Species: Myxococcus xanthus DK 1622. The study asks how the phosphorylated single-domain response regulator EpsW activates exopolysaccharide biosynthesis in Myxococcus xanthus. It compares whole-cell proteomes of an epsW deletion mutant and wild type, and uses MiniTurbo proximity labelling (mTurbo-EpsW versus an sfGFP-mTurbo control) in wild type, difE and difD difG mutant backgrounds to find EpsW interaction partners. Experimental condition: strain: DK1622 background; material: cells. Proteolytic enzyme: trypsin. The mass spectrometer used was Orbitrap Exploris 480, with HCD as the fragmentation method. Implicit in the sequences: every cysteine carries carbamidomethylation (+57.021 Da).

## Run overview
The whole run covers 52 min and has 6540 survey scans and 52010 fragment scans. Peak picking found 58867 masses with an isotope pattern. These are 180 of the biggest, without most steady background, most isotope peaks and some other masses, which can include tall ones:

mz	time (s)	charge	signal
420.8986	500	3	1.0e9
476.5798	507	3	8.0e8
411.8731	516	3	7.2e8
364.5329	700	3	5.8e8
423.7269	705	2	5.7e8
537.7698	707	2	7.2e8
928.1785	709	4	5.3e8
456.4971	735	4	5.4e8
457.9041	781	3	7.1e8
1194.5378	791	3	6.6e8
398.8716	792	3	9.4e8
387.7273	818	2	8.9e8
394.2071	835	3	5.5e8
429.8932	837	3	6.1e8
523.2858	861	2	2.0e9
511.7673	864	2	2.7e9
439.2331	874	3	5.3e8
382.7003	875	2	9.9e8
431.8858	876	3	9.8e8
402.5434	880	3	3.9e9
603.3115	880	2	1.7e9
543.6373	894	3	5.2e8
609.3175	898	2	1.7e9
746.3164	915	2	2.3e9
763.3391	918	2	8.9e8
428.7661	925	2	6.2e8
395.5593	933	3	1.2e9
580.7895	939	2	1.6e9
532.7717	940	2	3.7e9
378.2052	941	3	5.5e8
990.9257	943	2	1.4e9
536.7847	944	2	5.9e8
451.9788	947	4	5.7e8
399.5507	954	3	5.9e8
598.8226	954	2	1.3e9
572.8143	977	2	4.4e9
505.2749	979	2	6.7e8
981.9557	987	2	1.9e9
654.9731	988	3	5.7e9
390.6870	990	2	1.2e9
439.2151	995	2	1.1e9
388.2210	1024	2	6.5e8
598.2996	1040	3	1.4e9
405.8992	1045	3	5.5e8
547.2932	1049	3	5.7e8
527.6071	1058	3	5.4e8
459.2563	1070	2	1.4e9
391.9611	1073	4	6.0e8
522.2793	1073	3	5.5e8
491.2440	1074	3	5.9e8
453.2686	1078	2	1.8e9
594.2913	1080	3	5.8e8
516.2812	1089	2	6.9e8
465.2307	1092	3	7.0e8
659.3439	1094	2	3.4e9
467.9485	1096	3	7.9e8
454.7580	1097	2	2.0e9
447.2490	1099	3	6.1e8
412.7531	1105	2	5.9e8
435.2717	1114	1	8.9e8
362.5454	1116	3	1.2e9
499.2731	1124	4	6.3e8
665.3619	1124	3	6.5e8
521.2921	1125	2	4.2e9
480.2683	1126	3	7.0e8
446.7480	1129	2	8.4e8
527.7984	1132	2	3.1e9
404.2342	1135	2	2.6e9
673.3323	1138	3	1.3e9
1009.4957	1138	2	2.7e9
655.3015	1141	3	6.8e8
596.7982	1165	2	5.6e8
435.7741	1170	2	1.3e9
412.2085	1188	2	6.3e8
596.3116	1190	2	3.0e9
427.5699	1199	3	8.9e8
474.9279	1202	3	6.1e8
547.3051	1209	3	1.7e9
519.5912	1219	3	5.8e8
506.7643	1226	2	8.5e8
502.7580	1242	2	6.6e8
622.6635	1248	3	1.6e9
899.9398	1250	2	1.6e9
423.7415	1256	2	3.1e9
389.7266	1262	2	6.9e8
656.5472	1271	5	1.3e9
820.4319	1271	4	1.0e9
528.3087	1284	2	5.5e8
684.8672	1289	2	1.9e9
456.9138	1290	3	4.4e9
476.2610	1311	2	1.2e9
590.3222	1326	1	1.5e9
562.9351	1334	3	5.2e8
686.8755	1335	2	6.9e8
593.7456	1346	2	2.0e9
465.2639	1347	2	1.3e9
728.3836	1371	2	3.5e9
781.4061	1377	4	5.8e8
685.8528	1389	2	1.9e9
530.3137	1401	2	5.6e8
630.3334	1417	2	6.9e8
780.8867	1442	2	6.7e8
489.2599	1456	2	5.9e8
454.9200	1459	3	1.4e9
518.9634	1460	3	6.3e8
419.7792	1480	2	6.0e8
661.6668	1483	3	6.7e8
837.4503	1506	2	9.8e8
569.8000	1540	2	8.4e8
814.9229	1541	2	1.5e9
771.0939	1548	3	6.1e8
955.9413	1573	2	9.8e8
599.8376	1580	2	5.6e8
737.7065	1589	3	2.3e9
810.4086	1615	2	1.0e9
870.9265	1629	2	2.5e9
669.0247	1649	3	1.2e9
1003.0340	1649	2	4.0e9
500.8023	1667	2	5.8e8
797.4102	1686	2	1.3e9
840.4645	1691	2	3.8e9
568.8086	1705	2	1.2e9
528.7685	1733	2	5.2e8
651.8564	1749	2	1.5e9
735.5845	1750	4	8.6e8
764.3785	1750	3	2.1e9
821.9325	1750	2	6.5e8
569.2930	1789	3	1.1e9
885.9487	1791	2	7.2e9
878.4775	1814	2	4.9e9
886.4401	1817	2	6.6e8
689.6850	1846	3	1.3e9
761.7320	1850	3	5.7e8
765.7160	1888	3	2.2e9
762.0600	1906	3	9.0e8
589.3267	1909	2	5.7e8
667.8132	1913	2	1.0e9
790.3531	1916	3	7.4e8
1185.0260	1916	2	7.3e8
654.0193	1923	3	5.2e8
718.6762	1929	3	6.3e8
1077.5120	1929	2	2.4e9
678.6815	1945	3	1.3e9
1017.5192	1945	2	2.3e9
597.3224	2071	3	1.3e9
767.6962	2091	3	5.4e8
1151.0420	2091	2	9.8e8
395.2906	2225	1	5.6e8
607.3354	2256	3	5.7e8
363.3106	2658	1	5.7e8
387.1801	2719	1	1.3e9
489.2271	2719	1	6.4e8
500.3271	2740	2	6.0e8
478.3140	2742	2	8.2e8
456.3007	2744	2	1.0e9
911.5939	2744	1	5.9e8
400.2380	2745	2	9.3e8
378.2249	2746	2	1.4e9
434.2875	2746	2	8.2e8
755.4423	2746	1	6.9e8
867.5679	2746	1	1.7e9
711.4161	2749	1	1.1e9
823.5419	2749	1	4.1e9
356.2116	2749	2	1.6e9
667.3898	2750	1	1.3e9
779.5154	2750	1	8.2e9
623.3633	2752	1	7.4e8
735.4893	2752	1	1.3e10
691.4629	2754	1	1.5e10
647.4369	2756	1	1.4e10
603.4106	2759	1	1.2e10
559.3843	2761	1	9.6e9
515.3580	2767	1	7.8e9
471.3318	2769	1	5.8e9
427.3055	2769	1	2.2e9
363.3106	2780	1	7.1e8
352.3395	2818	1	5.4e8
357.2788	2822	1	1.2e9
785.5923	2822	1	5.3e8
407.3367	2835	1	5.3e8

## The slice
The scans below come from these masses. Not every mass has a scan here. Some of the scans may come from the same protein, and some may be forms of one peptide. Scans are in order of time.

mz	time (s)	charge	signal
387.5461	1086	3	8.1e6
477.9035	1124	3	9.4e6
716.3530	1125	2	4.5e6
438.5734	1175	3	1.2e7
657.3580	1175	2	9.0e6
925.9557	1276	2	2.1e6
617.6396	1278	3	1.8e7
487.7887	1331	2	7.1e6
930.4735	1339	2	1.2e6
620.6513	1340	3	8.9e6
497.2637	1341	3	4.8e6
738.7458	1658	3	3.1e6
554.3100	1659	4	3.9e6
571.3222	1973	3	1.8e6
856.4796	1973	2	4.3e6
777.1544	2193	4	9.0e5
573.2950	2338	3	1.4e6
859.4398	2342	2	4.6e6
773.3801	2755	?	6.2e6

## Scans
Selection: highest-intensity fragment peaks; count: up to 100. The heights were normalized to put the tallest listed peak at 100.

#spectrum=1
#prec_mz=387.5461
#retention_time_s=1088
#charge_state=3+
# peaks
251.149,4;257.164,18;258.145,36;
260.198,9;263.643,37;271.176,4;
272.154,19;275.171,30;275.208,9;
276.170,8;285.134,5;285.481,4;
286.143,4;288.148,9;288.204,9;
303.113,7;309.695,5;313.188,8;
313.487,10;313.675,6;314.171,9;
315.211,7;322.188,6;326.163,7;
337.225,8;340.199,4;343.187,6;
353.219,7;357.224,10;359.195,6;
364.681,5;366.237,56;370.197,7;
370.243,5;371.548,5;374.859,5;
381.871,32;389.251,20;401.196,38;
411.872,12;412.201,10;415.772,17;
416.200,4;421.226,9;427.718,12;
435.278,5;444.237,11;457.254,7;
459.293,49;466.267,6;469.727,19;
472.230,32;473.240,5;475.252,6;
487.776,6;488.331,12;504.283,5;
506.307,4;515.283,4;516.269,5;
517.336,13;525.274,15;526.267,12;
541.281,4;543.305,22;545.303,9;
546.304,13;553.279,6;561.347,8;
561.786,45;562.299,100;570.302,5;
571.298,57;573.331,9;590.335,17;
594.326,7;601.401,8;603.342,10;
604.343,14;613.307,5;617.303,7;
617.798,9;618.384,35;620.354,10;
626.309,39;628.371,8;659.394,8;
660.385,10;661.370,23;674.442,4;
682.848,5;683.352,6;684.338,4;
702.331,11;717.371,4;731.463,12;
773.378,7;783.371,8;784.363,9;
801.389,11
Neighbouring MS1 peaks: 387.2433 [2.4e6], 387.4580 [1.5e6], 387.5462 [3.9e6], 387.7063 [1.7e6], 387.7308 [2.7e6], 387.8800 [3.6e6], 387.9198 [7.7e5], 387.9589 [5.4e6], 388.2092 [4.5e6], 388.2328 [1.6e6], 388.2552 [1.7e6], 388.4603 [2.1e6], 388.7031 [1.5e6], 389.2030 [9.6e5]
Likeliest peptide: WREVMAIQK
Est. probability: 99%
Ion assignments:
y2-NH3+ 258.145
y2+ 275.171
AIQ internal 313.188
b2-NH3+ 326.163
b2+ 343.187
y3-H2O+ 370.243
precursor-NH3+++ 381.871
a3+ 444.237
y4+ 459.293
b3+ 472.230
y8++ 487.776
a4+ 543.305
b4+ 571.298
y5+ 590.335
b6+ 773.378

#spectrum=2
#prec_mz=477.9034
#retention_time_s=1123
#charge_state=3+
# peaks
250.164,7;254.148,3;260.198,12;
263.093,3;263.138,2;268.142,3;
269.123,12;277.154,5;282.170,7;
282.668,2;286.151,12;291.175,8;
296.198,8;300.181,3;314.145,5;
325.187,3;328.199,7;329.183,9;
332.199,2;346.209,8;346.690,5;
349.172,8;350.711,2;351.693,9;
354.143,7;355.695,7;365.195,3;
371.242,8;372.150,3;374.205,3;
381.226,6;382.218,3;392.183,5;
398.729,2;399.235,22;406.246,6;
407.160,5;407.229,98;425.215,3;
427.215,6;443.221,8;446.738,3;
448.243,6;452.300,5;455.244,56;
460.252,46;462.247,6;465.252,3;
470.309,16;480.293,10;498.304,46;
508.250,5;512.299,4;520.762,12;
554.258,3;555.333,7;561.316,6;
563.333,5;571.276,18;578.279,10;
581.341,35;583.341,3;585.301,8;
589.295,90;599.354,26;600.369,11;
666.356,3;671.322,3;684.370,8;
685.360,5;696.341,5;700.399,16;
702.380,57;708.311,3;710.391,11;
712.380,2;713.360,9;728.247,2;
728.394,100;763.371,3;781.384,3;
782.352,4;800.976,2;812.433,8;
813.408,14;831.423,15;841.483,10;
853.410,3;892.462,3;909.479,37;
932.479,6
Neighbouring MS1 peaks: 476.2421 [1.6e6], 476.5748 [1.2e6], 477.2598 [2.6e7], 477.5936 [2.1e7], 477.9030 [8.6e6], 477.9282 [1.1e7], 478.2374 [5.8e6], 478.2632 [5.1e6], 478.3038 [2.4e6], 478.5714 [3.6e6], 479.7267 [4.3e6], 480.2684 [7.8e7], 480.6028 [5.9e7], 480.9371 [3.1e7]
Likeliest peptide: YLDMPVQHVSDK
Est. probability: 99%
Ion assignments:
b2+ 277.154
y3+ 349.172
b3+ 392.183
y8-NH3++ 446.738
y4+ 448.243
y8++ 455.244
y9++ 520.762
y10++ 578.279
y5+ 585.301
y6-NH3+ 696.341
y6+ 713.360
y7+ 812.433
y8-NH3+ 892.462
y8+ 909.479
Another precursor seems to contribute: ERLVTELENQAK/3 at m/z 477.26, with b2+ 286.151, y3+ 346.209, b3+ 399.235, y4+ 460.252, b4+ 498.304, y5+ 589.295, b5+ 599.354, y6+ 702.380, b6+ 728.394, y7+ 831.423, b7+ 841.483

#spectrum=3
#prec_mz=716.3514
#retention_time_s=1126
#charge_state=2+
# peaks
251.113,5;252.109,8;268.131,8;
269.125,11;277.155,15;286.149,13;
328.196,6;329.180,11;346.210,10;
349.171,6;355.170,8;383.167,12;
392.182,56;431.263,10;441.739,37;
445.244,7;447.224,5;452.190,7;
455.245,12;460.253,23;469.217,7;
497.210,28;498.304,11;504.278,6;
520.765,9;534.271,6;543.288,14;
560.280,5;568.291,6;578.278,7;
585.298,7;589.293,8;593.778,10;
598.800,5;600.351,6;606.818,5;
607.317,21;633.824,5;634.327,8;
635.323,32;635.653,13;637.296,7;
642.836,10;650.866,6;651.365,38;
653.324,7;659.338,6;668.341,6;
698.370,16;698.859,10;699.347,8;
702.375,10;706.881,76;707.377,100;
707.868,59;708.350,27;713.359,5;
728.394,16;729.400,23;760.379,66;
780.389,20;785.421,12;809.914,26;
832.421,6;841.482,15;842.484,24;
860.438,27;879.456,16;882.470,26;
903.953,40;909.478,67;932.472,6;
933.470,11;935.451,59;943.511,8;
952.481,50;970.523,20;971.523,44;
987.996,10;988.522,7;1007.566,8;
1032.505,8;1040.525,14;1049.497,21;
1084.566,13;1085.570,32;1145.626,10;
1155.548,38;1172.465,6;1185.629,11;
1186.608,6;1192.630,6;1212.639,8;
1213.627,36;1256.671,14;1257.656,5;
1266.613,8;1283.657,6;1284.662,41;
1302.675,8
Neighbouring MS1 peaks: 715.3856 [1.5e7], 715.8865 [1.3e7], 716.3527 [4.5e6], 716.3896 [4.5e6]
The same neutral mass as scan 2, in a different charge state and at about the same time. Shared peaks include that scan's b3+, y3+, y5+, y6+, y8+, y8++, y9++ and y10++.
Likeliest peptide: YLDMPVQHVSDK
Est. probability: 90%
Ion assignments:
b2+ 277.155
y3+ 349.171
b3+ 392.182
y8++ 455.245
y9++ 520.765
y10++ 578.278
y5+ 585.298
y6+ 713.359
y8+ 909.478
y9+ 1040.525
y10+ 1155.548
Another precursor seems to contribute: ERLVTELENQAK/2 at m/z 715.39, with y3+ 346.210, y4+ 460.253, b4+ 498.304, y5+ 589.293, y6+ 702.375, b6+ 728.394, b7+ 841.482, y8+ 932.472, b8+ 970.523, b9+ 1084.566, b11+ 1283.657

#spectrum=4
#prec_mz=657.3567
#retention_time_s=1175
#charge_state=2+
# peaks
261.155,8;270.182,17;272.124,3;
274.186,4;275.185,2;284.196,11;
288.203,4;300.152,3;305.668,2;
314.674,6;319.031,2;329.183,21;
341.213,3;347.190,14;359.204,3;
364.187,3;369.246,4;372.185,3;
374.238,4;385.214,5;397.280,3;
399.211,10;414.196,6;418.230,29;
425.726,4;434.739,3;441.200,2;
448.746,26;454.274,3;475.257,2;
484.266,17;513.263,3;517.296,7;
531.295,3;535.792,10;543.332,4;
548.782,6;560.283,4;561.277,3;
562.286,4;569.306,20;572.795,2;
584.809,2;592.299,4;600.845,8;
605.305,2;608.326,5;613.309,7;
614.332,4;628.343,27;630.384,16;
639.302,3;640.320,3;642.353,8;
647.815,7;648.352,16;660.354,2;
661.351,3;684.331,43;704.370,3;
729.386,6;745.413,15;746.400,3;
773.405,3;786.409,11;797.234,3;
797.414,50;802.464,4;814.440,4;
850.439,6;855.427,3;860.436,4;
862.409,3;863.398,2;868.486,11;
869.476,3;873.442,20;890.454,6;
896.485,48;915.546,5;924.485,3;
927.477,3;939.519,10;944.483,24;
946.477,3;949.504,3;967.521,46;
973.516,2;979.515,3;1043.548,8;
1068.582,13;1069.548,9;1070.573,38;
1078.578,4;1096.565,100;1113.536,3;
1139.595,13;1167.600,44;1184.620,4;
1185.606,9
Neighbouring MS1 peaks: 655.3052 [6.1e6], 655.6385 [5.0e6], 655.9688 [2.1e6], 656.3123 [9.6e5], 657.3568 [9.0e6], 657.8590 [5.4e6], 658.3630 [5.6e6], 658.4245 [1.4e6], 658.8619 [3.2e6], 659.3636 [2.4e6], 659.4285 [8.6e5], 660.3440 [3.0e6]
Likeliest peptide: SRPIDDIVAEAK
Est. probability: 99%
Ion assignments:
AEA internal 272.124
IVA internal 284.196
y3-H2O+ 329.183
y3+ 347.190
b7++ 399.211
y4+ 418.230
PIDD internal 441.200
b8++ 448.746
b4+ 454.274
b9-H2O++ 475.257
b9++ 484.266
y5+ 517.296
y10++ 535.792
b10++ 548.782
b5+ 569.306
y6+ 630.384
precursor-H2O++ 648.352
b6+ 684.331
y7+ 745.413
b7+ 797.414
y8+ 860.436
a8+ 868.486
b8+ 896.485
b9-H2O+ 949.504
b9+ 967.521
y9+ 973.516
y10+ 1070.573
b10+ 1096.565
b11+ 1167.600

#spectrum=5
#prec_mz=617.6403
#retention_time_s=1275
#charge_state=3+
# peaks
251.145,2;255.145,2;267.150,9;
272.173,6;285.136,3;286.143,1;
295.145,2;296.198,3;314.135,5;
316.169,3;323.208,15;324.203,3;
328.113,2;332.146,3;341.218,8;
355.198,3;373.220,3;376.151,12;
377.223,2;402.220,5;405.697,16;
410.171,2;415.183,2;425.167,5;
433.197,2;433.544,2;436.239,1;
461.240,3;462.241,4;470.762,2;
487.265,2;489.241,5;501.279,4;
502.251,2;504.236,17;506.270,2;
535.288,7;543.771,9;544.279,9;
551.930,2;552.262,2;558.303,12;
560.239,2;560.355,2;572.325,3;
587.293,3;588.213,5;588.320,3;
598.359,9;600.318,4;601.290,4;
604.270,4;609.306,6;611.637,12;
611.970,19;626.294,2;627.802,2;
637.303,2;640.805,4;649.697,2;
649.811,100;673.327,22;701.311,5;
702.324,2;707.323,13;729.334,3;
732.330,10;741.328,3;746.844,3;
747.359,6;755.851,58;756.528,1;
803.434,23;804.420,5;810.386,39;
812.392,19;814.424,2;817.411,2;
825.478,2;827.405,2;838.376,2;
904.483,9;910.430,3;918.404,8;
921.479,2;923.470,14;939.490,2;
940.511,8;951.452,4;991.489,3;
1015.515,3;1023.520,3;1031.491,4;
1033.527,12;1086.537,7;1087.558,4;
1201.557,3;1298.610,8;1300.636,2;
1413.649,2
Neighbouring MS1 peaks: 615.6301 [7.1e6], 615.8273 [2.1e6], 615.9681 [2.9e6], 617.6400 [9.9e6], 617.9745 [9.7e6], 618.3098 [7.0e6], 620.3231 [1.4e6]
Likeliest peptide: QVIPDPDYIHDANTPR
Est. probability: 99%
Ion assignments:
y2-NH3+ 255.145
y2+ 272.173
b3-H2O+ 323.208
DPD internal 328.113
b3+ 341.218
y3+ 373.220
PDY internal 376.151
y7++ 405.697
PDPD internal 425.167
y8++ 462.241
y4+ 487.265
y13+++ 504.236
b5-H2O+ 535.288
y9++ 543.771
y5+ 558.303
y10++ 601.290
precursor-H2O+++ 611.637
precursor-NH3+++ 611.970
PDYIH internal 626.294
y11-H2O++ 640.805
y11++ 649.811
y6+ 673.327
PDPDYI internal 701.311
y12++ 707.323
y13-H2O++ 746.844
y13++ 755.851
y7+ 810.386
y14++ 812.392
b8-H2O+ 910.430
y8+ 923.470
b9-H2O+ 1023.520
y9+ 1086.537
y10+ 1201.557
y11+ 1298.610
y12+ 1413.649
Another precursor seems to contribute: TTETPSLEMVK/2 at m/z 618.31, with b3+ 332.146, y3+ 377.223, b4+ 433.197, y7+ 803.434, y8+ 904.483, y9+ 1033.527

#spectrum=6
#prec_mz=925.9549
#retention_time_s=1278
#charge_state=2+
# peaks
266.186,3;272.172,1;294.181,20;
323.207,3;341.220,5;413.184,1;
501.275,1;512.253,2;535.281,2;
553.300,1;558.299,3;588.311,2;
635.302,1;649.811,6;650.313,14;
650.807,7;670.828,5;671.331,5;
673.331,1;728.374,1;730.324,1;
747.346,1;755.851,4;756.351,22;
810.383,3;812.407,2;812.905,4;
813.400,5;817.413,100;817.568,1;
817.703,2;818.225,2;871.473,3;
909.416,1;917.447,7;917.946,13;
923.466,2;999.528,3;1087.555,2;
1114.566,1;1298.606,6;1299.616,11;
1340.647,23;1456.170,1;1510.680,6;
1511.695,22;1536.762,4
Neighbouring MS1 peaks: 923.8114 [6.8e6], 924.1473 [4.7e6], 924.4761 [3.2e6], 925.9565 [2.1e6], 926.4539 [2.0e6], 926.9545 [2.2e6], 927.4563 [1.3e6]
The same neutral mass as scan 5, in a different charge state and at about the same time. Recurring here: that scan's y5+, y6+, y7+, y8+, y11+, y11++, y13++ and y14++.
Likeliest peptide: QVIPDPDYIHDANTPR
Est. probability: 99%
Ion assignments:
y2+ 272.172
b3-H2O+ 323.207
b3+ 341.220
b5-H2O+ 535.281
b5+ 553.300
y5+ 558.299
y11++ 649.811
y6+ 673.331
y13-NH3++ 747.346
y13++ 755.851
y7+ 810.383
y14++ 812.407
y14++ isotope 812.905
y14++ 2nd isotope 813.400
precursor-NH3++ 917.447
precursor-NH3++ isotope 917.946
y8+ 923.466
y11+ 1298.606
y13+ 1510.680

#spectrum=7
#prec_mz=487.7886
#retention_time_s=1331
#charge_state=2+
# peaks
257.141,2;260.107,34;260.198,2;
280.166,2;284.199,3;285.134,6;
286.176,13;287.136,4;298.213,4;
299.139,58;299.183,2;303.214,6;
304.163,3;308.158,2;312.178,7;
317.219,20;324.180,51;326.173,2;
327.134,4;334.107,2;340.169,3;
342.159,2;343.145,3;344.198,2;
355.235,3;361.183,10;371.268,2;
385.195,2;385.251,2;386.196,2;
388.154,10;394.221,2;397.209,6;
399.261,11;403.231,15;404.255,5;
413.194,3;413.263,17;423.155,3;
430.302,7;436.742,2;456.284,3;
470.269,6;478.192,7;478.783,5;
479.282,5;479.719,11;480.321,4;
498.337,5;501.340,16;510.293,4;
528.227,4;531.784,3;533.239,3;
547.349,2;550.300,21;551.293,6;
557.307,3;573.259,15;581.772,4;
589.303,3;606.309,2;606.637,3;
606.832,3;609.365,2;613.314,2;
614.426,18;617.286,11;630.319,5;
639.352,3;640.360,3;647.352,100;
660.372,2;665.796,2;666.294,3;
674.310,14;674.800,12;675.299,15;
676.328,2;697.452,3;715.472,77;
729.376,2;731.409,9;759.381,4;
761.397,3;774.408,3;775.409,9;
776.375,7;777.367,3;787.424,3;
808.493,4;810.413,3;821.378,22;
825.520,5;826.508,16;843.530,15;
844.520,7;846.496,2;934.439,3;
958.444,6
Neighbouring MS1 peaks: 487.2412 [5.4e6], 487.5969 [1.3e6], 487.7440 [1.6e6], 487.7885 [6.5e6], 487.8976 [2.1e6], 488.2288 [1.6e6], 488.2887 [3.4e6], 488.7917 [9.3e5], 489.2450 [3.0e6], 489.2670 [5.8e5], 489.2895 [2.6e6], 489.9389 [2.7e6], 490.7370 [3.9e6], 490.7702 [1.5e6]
Likeliest peptide: MQTLAIVAK
Est. probability: 99%
Ion assignments:
b2+ 260.107
AIV internal 284.199
TLA internal 286.176
LAI internal 298.213
y3+ 317.219
b3-H2O+ 343.145
AIVA internal 355.235
TLAI internal 399.261
y8-H2O++ 413.263
y4+ 430.302
precursor-H2O++ 478.783
precursor-H2O++ isotope 479.282
y5+ 501.340
y6+ 614.426
y7+ 715.472
y8-H2O+ 825.520
y8-NH3+ 826.508
y8+ 843.530

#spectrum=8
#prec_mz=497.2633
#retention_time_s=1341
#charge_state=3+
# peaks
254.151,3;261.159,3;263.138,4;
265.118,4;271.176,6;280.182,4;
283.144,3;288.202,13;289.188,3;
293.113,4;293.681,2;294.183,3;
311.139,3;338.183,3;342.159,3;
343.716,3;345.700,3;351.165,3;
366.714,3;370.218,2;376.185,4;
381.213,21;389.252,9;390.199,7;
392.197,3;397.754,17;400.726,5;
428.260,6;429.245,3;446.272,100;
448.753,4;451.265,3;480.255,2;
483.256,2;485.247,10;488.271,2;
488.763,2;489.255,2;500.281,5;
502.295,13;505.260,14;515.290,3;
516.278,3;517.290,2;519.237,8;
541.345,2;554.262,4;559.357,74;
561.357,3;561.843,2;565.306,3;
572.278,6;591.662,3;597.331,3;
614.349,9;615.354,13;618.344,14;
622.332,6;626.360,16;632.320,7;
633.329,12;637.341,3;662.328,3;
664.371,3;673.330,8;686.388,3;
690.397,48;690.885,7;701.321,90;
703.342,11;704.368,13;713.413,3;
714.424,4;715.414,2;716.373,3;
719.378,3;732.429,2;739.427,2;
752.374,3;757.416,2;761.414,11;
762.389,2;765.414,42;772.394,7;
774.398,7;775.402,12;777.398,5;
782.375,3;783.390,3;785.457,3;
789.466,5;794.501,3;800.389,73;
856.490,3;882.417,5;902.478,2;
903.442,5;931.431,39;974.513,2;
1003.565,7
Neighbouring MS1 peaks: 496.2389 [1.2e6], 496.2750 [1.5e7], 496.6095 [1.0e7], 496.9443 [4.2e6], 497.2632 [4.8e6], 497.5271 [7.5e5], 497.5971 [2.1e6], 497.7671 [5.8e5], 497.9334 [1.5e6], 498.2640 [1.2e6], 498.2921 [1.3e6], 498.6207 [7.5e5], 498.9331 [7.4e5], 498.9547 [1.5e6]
Likeliest peptide: NRVDSEVMLGTLR
Est. probability: 99%
Ion assignments:
y2-NH3+ 271.176
y5++ 280.182
y2+ 288.202
b6-H2O++ 342.159
y6++ 345.700
b6++ 351.165
b3+ 370.218
y3+ 389.252
y4-H2O+ 428.260
y4-NH3+ 429.245
y4+ 446.272
b4+ 485.247
y5-H2O+ 541.345
y5+ 559.357
b5+ 572.278
a6+ 673.330
y6+ 690.397
b6+ 701.321
a7+ 772.394
b7-H2O+ 782.375
y7+ 789.466
b7+ 800.389
a8+ 903.442
b8+ 931.431
Another precursor seems to contribute: VTKADVVAALEGGEK/3 at m/z 496.27, with y4+ 390.199, y5+ 519.237, b6+ 614.349, y8+ 774.398

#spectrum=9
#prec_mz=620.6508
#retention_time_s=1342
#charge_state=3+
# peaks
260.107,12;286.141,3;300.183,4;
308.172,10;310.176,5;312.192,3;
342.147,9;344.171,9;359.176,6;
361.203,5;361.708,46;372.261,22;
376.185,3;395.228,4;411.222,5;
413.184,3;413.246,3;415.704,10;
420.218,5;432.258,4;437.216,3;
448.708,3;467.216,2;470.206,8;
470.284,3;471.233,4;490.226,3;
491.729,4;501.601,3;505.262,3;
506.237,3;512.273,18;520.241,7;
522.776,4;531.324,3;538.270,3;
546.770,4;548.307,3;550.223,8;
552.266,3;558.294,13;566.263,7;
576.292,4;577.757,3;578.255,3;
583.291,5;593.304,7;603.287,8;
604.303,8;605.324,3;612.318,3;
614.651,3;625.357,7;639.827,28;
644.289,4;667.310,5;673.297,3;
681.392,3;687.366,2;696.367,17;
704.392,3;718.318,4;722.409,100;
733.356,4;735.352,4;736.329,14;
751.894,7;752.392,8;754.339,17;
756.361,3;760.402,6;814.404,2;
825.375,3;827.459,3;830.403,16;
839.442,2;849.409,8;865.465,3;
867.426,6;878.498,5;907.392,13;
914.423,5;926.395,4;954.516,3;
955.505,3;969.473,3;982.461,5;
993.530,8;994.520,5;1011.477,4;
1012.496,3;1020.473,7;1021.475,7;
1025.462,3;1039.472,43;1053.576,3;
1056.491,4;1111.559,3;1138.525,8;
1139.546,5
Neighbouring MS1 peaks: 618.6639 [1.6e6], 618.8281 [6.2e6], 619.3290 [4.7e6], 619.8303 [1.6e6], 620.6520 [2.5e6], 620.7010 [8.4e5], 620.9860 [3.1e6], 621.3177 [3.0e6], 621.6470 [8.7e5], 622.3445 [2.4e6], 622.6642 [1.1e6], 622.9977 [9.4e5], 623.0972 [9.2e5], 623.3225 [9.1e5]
Likeliest peptide: IADHETSIDGVPITTYK
Est. probability: 99%
Ion assignments:
IDG internal 286.141
y2+ 310.176
PIT internal 312.192
y6++ 361.708
y3+ 411.222
b4+ 437.216
b9++ 491.729
y4+ 512.273
b10++ 520.241
b5+ 566.263
precursor-H2O+++ 614.651
y5+ 625.357
b6+ 667.310
y6-H2O+ 704.392
y6+ 722.409
b7-H2O+ 736.329
b7+ 754.339
b8-H2O+ 849.409
b8+ 867.426
y8+ 878.498
b9+ 982.461
y9+ 993.530
a10+ 1011.477
b10+ 1039.472

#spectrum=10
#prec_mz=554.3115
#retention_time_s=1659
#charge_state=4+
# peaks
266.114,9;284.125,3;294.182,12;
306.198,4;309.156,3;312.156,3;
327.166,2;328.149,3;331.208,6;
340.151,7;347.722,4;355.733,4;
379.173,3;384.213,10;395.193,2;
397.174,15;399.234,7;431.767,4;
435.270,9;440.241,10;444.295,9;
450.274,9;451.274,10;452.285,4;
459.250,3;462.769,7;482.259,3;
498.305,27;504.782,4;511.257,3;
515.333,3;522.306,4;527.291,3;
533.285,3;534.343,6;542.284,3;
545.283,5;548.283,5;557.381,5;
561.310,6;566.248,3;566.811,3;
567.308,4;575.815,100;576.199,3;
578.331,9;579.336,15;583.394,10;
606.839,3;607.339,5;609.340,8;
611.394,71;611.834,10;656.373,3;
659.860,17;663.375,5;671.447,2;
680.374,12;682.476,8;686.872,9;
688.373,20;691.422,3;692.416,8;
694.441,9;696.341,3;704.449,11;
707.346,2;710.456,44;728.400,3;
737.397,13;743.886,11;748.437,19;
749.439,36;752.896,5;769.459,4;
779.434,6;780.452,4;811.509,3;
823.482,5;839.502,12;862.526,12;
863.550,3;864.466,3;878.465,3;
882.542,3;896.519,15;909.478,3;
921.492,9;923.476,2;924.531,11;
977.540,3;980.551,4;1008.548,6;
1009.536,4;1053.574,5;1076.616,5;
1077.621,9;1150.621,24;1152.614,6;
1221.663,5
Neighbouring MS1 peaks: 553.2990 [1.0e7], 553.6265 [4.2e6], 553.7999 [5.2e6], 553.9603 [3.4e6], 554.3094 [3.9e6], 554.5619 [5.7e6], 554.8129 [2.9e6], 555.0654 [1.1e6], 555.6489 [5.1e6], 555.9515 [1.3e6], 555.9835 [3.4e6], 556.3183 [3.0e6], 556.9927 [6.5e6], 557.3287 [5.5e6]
Likeliest peptide: RLEVLVEGPAPETEHLLVGR
Est. probability: 99%
Ion assignments:
EGP-H2O internal 266.114
EGP internal 284.125
b5++ 306.198
PET internal 328.149
y3+ 331.208
y6++ 347.722
b6++ 355.733
y10+++ 384.213
PAPE internal 395.193
b3+ 399.234
y12+++ 440.241
y4+ 444.295
y13+++ 459.250
y8++ 462.769
b4+ 498.305
y9++ 527.291
y5+ 557.381
y10-H2O++ 566.811
y10-NH3++ 567.308
y10++ 575.815
a5+ 583.394
b5+ 611.394
y12++ 659.860
y13++ 688.373
y6+ 694.441
b6+ 710.456
y14-H2O++ 743.886
y14++ 752.896
a7+ 811.509
y7+ 823.482
b7+ 839.502
b8+ 896.519
y8+ 924.531
y9+ 1053.574
y10+ 1150.621
y11+ 1221.663
Another precursor seems to contribute: WTASHPSIVASSLFR/3 at m/z 553.63, with y3+ 435.270, y4+ 522.306, y5+ 609.340, y6+ 680.374, y10+ 1076.616

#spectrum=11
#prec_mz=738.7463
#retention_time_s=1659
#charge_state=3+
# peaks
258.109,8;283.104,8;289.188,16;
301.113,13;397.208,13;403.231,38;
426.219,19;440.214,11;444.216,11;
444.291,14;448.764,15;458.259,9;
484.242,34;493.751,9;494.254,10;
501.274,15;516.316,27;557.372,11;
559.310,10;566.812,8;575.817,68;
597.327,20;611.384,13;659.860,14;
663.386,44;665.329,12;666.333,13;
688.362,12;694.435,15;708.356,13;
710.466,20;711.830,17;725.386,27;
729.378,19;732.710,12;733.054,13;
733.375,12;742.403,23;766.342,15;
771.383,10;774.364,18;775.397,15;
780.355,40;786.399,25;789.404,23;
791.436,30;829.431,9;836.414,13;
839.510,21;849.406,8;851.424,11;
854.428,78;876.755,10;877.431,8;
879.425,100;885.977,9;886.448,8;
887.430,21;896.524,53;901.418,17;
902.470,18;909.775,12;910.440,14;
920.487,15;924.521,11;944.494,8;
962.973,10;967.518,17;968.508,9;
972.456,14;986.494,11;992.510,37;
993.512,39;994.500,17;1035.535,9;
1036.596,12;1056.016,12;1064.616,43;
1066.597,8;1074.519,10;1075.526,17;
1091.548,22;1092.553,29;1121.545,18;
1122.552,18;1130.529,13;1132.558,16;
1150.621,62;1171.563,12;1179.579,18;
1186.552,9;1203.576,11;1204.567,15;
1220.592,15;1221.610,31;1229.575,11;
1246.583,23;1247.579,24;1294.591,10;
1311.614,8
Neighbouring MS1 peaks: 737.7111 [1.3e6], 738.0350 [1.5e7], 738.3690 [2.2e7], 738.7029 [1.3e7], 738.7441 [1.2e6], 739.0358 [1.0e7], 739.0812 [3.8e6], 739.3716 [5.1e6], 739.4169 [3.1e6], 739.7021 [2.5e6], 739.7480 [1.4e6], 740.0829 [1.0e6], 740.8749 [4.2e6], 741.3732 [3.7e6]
Same neutral mass as scan 10, in a different charge state and at about the same time. Recurring here: that scan's y4+, y5+, y6+, y8+, y10+, y10++, y12++ and y13++.
Likeliest peptide: RLEVLVEGPAPETEHLLVGR
Est. probability: 90%
Ion assignments:
y7-H2O++ 403.231
y4+ 444.291
b8++ 448.764
y5+ 557.372
y10-H2O++ 566.812
y10++ 575.817
b5+ 611.384
y12++ 659.860
y13++ 688.362
y6+ 694.435
b6+ 710.466
b15++ 829.431
b7+ 839.510
b16++ 885.977
b8+ 896.524
y8+ 924.521
b10+ 1064.616
y10+ 1150.621
Another precursor seems to contribute: LGEHNIDVLEGNEQFINAAK/3 at m/z 737.71, with y3+ 289.188, y5+ 516.316, y6+ 663.386, y7+ 791.436, y8+ 920.487, y10+ 1091.548, y11+ 1220.592

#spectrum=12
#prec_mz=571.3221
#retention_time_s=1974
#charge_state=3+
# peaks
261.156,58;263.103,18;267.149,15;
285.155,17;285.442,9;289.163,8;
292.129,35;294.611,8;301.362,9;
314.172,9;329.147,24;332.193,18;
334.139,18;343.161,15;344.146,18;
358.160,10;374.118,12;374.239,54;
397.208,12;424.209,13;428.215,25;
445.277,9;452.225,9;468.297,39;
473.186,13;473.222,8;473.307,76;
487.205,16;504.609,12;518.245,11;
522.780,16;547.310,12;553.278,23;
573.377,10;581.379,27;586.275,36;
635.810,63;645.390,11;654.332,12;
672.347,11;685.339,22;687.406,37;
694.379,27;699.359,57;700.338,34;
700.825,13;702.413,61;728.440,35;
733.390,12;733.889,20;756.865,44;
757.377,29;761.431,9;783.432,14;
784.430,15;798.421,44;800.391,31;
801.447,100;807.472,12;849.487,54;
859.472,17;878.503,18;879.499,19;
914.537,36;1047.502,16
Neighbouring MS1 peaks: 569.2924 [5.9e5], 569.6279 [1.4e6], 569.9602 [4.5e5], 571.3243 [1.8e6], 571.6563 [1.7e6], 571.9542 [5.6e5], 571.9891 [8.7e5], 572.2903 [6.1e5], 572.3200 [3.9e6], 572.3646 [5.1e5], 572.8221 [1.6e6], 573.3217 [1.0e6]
Likeliest peptide: VLIEDEVLNDVVINK
Est. probability: 99%
Ion assignments:
y2+ 261.156
DVV internal 314.172
NDV internal 329.147
LND internal 343.161
DEV internal 344.146
IED internal 358.160
EDE internal 374.118
y3+ 374.239
NDVV internal 428.215
EDEV internal 473.186
y4+ 473.307
IEDE internal 487.205
y12-NH3++ 685.339
y6+ 687.406
b6+ 699.359
y7-H2O+ 783.432
y7-NH3+ 784.430
b7+ 798.421
y7+ 801.447
y8+ 914.537

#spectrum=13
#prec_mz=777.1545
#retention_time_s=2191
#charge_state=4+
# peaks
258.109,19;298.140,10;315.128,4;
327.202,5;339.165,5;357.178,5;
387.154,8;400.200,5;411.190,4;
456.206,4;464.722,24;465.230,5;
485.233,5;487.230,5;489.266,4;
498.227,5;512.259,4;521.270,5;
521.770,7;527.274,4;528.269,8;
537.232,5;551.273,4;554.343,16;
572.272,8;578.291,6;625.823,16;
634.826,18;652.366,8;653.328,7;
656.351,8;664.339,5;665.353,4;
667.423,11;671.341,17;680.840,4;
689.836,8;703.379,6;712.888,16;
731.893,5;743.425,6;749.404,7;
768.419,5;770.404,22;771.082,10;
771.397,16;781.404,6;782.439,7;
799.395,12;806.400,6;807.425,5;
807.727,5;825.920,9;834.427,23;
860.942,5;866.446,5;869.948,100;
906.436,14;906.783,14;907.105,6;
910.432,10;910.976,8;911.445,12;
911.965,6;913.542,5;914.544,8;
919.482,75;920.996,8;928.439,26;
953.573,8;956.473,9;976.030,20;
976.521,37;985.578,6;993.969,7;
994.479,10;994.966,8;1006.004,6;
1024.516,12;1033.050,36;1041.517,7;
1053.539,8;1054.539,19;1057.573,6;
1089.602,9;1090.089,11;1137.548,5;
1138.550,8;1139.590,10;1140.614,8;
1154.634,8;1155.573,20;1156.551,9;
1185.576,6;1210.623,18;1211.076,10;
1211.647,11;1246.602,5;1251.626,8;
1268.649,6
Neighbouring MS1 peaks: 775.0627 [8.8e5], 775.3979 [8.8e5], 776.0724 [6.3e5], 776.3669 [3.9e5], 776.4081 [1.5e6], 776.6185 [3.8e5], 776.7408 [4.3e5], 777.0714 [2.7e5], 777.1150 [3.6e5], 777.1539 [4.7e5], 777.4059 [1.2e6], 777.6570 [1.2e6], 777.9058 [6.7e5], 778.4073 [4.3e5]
Likeliest peptide: QLADSGVQELNLVAQDLTAYGHDLPGRPK
Est. probability: 98%
Ion assignments:
QE internal 258.109
AQD internal 315.128
NLV internal 327.202
VQE-H2O internal 339.165
VQE internal 357.178
b4-NH3+ 411.190
QELN internal 485.233
b5-NH3+ 498.227
y5+ 554.343
b6+ 572.272
b7-H2O+ 653.328
y12++ 656.351
y6+ 667.423
b7+ 671.341
y13++ 712.888
y14++ 770.404
a8+ 771.397
y7+ 782.439
b8+ 799.395
y15-NH3++ 825.920
y15++ 834.427
y16-H2O++ 860.942
y16++ 869.948
b9-H2O+ 910.432
y17-NH3++ 910.976
y17++ 919.482
b9+ 928.439
y18++ 976.030
y9+ 976.521
y19-NH3++ 1024.516
y19++ 1033.050
b10+ 1041.517
y20++ 1089.602
b11-H2O+ 1137.548
b11-NH3+ 1138.550
y10+ 1139.590
b11+ 1155.573
y11+ 1210.623
b23-H2O++ 1211.076
b12-NH3+ 1251.626
b12+ 1268.649

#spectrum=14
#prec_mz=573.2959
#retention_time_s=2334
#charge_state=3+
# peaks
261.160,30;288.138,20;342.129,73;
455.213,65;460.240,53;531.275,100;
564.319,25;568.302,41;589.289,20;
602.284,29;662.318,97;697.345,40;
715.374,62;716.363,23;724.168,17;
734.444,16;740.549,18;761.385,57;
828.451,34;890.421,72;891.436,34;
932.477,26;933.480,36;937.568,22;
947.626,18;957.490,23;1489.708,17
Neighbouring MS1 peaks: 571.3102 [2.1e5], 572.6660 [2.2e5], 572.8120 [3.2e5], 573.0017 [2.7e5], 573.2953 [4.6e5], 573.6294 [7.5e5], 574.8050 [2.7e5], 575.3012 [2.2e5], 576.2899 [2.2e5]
Likeliest peptide: IFPDELIEVMASEPK
Est. probability: 99%
Ion assignments:
b2+ 261.160
PDE internal 342.129
PDEL internal 455.213
y4+ 460.240
y5+ 531.275
PDELI internal 568.302
b5+ 602.284
y6+ 662.318
PDELIE internal 697.345
b6+ 715.374
y7+ 761.385
b7+ 828.451
y8+ 890.421
b8+ 957.490

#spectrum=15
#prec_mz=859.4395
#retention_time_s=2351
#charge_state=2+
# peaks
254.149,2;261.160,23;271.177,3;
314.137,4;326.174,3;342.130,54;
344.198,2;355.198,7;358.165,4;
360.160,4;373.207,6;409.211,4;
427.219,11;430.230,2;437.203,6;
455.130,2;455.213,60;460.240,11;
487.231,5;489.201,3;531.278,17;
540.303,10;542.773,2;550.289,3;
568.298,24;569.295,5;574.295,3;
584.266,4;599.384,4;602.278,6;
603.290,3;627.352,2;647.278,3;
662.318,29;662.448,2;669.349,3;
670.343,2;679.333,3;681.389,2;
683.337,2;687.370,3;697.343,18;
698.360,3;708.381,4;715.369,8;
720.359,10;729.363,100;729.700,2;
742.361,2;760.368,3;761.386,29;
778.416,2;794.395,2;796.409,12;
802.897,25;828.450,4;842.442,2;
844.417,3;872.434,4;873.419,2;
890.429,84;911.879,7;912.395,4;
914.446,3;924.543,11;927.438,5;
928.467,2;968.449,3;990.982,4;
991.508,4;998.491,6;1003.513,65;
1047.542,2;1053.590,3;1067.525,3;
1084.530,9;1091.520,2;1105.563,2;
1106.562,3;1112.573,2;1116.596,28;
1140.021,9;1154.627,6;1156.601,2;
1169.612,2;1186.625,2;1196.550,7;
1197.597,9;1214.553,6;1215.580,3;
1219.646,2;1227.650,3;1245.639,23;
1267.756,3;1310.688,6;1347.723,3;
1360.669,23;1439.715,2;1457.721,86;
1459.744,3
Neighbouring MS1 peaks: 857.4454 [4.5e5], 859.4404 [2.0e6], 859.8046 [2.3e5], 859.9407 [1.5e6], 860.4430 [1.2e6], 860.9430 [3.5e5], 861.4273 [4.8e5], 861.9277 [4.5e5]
Same neutral mass as scan 14, at another charge and at about the same time. Recurring here: that scan's b5+, b6+, b7+, y4+, y5+, y6+, y7+ and y8+.
Likeliest peptide: IFPDELIEVMASEPK
Est. probability: 99%
Ion assignments:
b2+ 261.160
SEP internal 314.137
PDE internal 342.130
y3-H2O+ 355.198
EVM internal 360.160
y3+ 373.207
y8-NH3++ 437.203
PDEL internal 455.213
y4+ 460.240
FPDE internal 489.201
y5+ 531.278
y10-NH3++ 550.289
PDELI internal 568.298
b5-H2O+ 584.266
b5+ 602.278
y6+ 662.318
a6+ 687.370
PDELIE internal 697.343
b6+ 715.369
y13-H2O++ 720.359
y13++ 729.363
y7+ 761.386
y14++ 802.897
b7+ 828.450
y8+ 890.429
y9+ 1003.513
y10+ 1116.596
y11+ 1245.639
y12+ 1360.669
y13-H2O+ 1439.715
y13+ 1457.721
Another precursor seems to contribute: REVLEAGVDDLLITEPLDPLELK/3 at m/z 859.80, with y8+ 924.543, b10+ 1084.530, y10+ 1154.627, b12+ 1310.688

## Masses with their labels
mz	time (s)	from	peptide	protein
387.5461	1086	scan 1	WREVMAIQK	rimO
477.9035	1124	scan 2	YLDMPVQHVSDK	rimO
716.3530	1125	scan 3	YLDMPVQHVSDK	rimO
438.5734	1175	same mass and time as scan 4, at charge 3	SRPIDDIVAEAK	rimO
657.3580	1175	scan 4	SRPIDDIVAEAK	rimO
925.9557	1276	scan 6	QVIPDPDYIHDANTPR	rimO
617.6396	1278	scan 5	QVIPDPDYIHDANTPR	rimO
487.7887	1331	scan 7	MQTLAIVAK	nadK
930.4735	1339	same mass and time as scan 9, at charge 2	IADHETSIDGVPITTYK	nadK
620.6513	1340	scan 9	IADHETSIDGVPITTYK	nadK
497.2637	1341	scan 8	NRVDSEVMLGTLR	rimO
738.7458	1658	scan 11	RLEVLVEGPAPETEHLLVGR	rimO
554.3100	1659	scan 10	RLEVLVEGPAPETEHLLVGR	rimO
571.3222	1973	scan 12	VLIEDEVLNDVVINK	nadK
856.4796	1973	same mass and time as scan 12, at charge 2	VLIEDEVLNDVVINK	nadK
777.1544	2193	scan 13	QLADSGVQELNLVAQDLTAYGHDLPGRPK	rimO
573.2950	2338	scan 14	IFPDELIEVMASEPK	rimO
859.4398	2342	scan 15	IFPDELIEVMASEPK	rimO
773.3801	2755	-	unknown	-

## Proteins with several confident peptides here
- Scans 1, 2, 3, 4, 5, 6, 8, 10, 11, 13, 14 and 15: 8 peptides of Ribosomal protein uS12 methylthiotransferase RimO (rimO, Q1DC90). These scans cover residues 19-31, 126-141, 176-216, 241-255, 259-270, 360-368 and 382-401 of its 476 residues.
- Scans 7, 9 and 12: 3 peptides of NAD kinase (nadK, A0A7Y4IJL1). These scans cover residues 1-9, 130-144 and 150-166 of its 281 residues.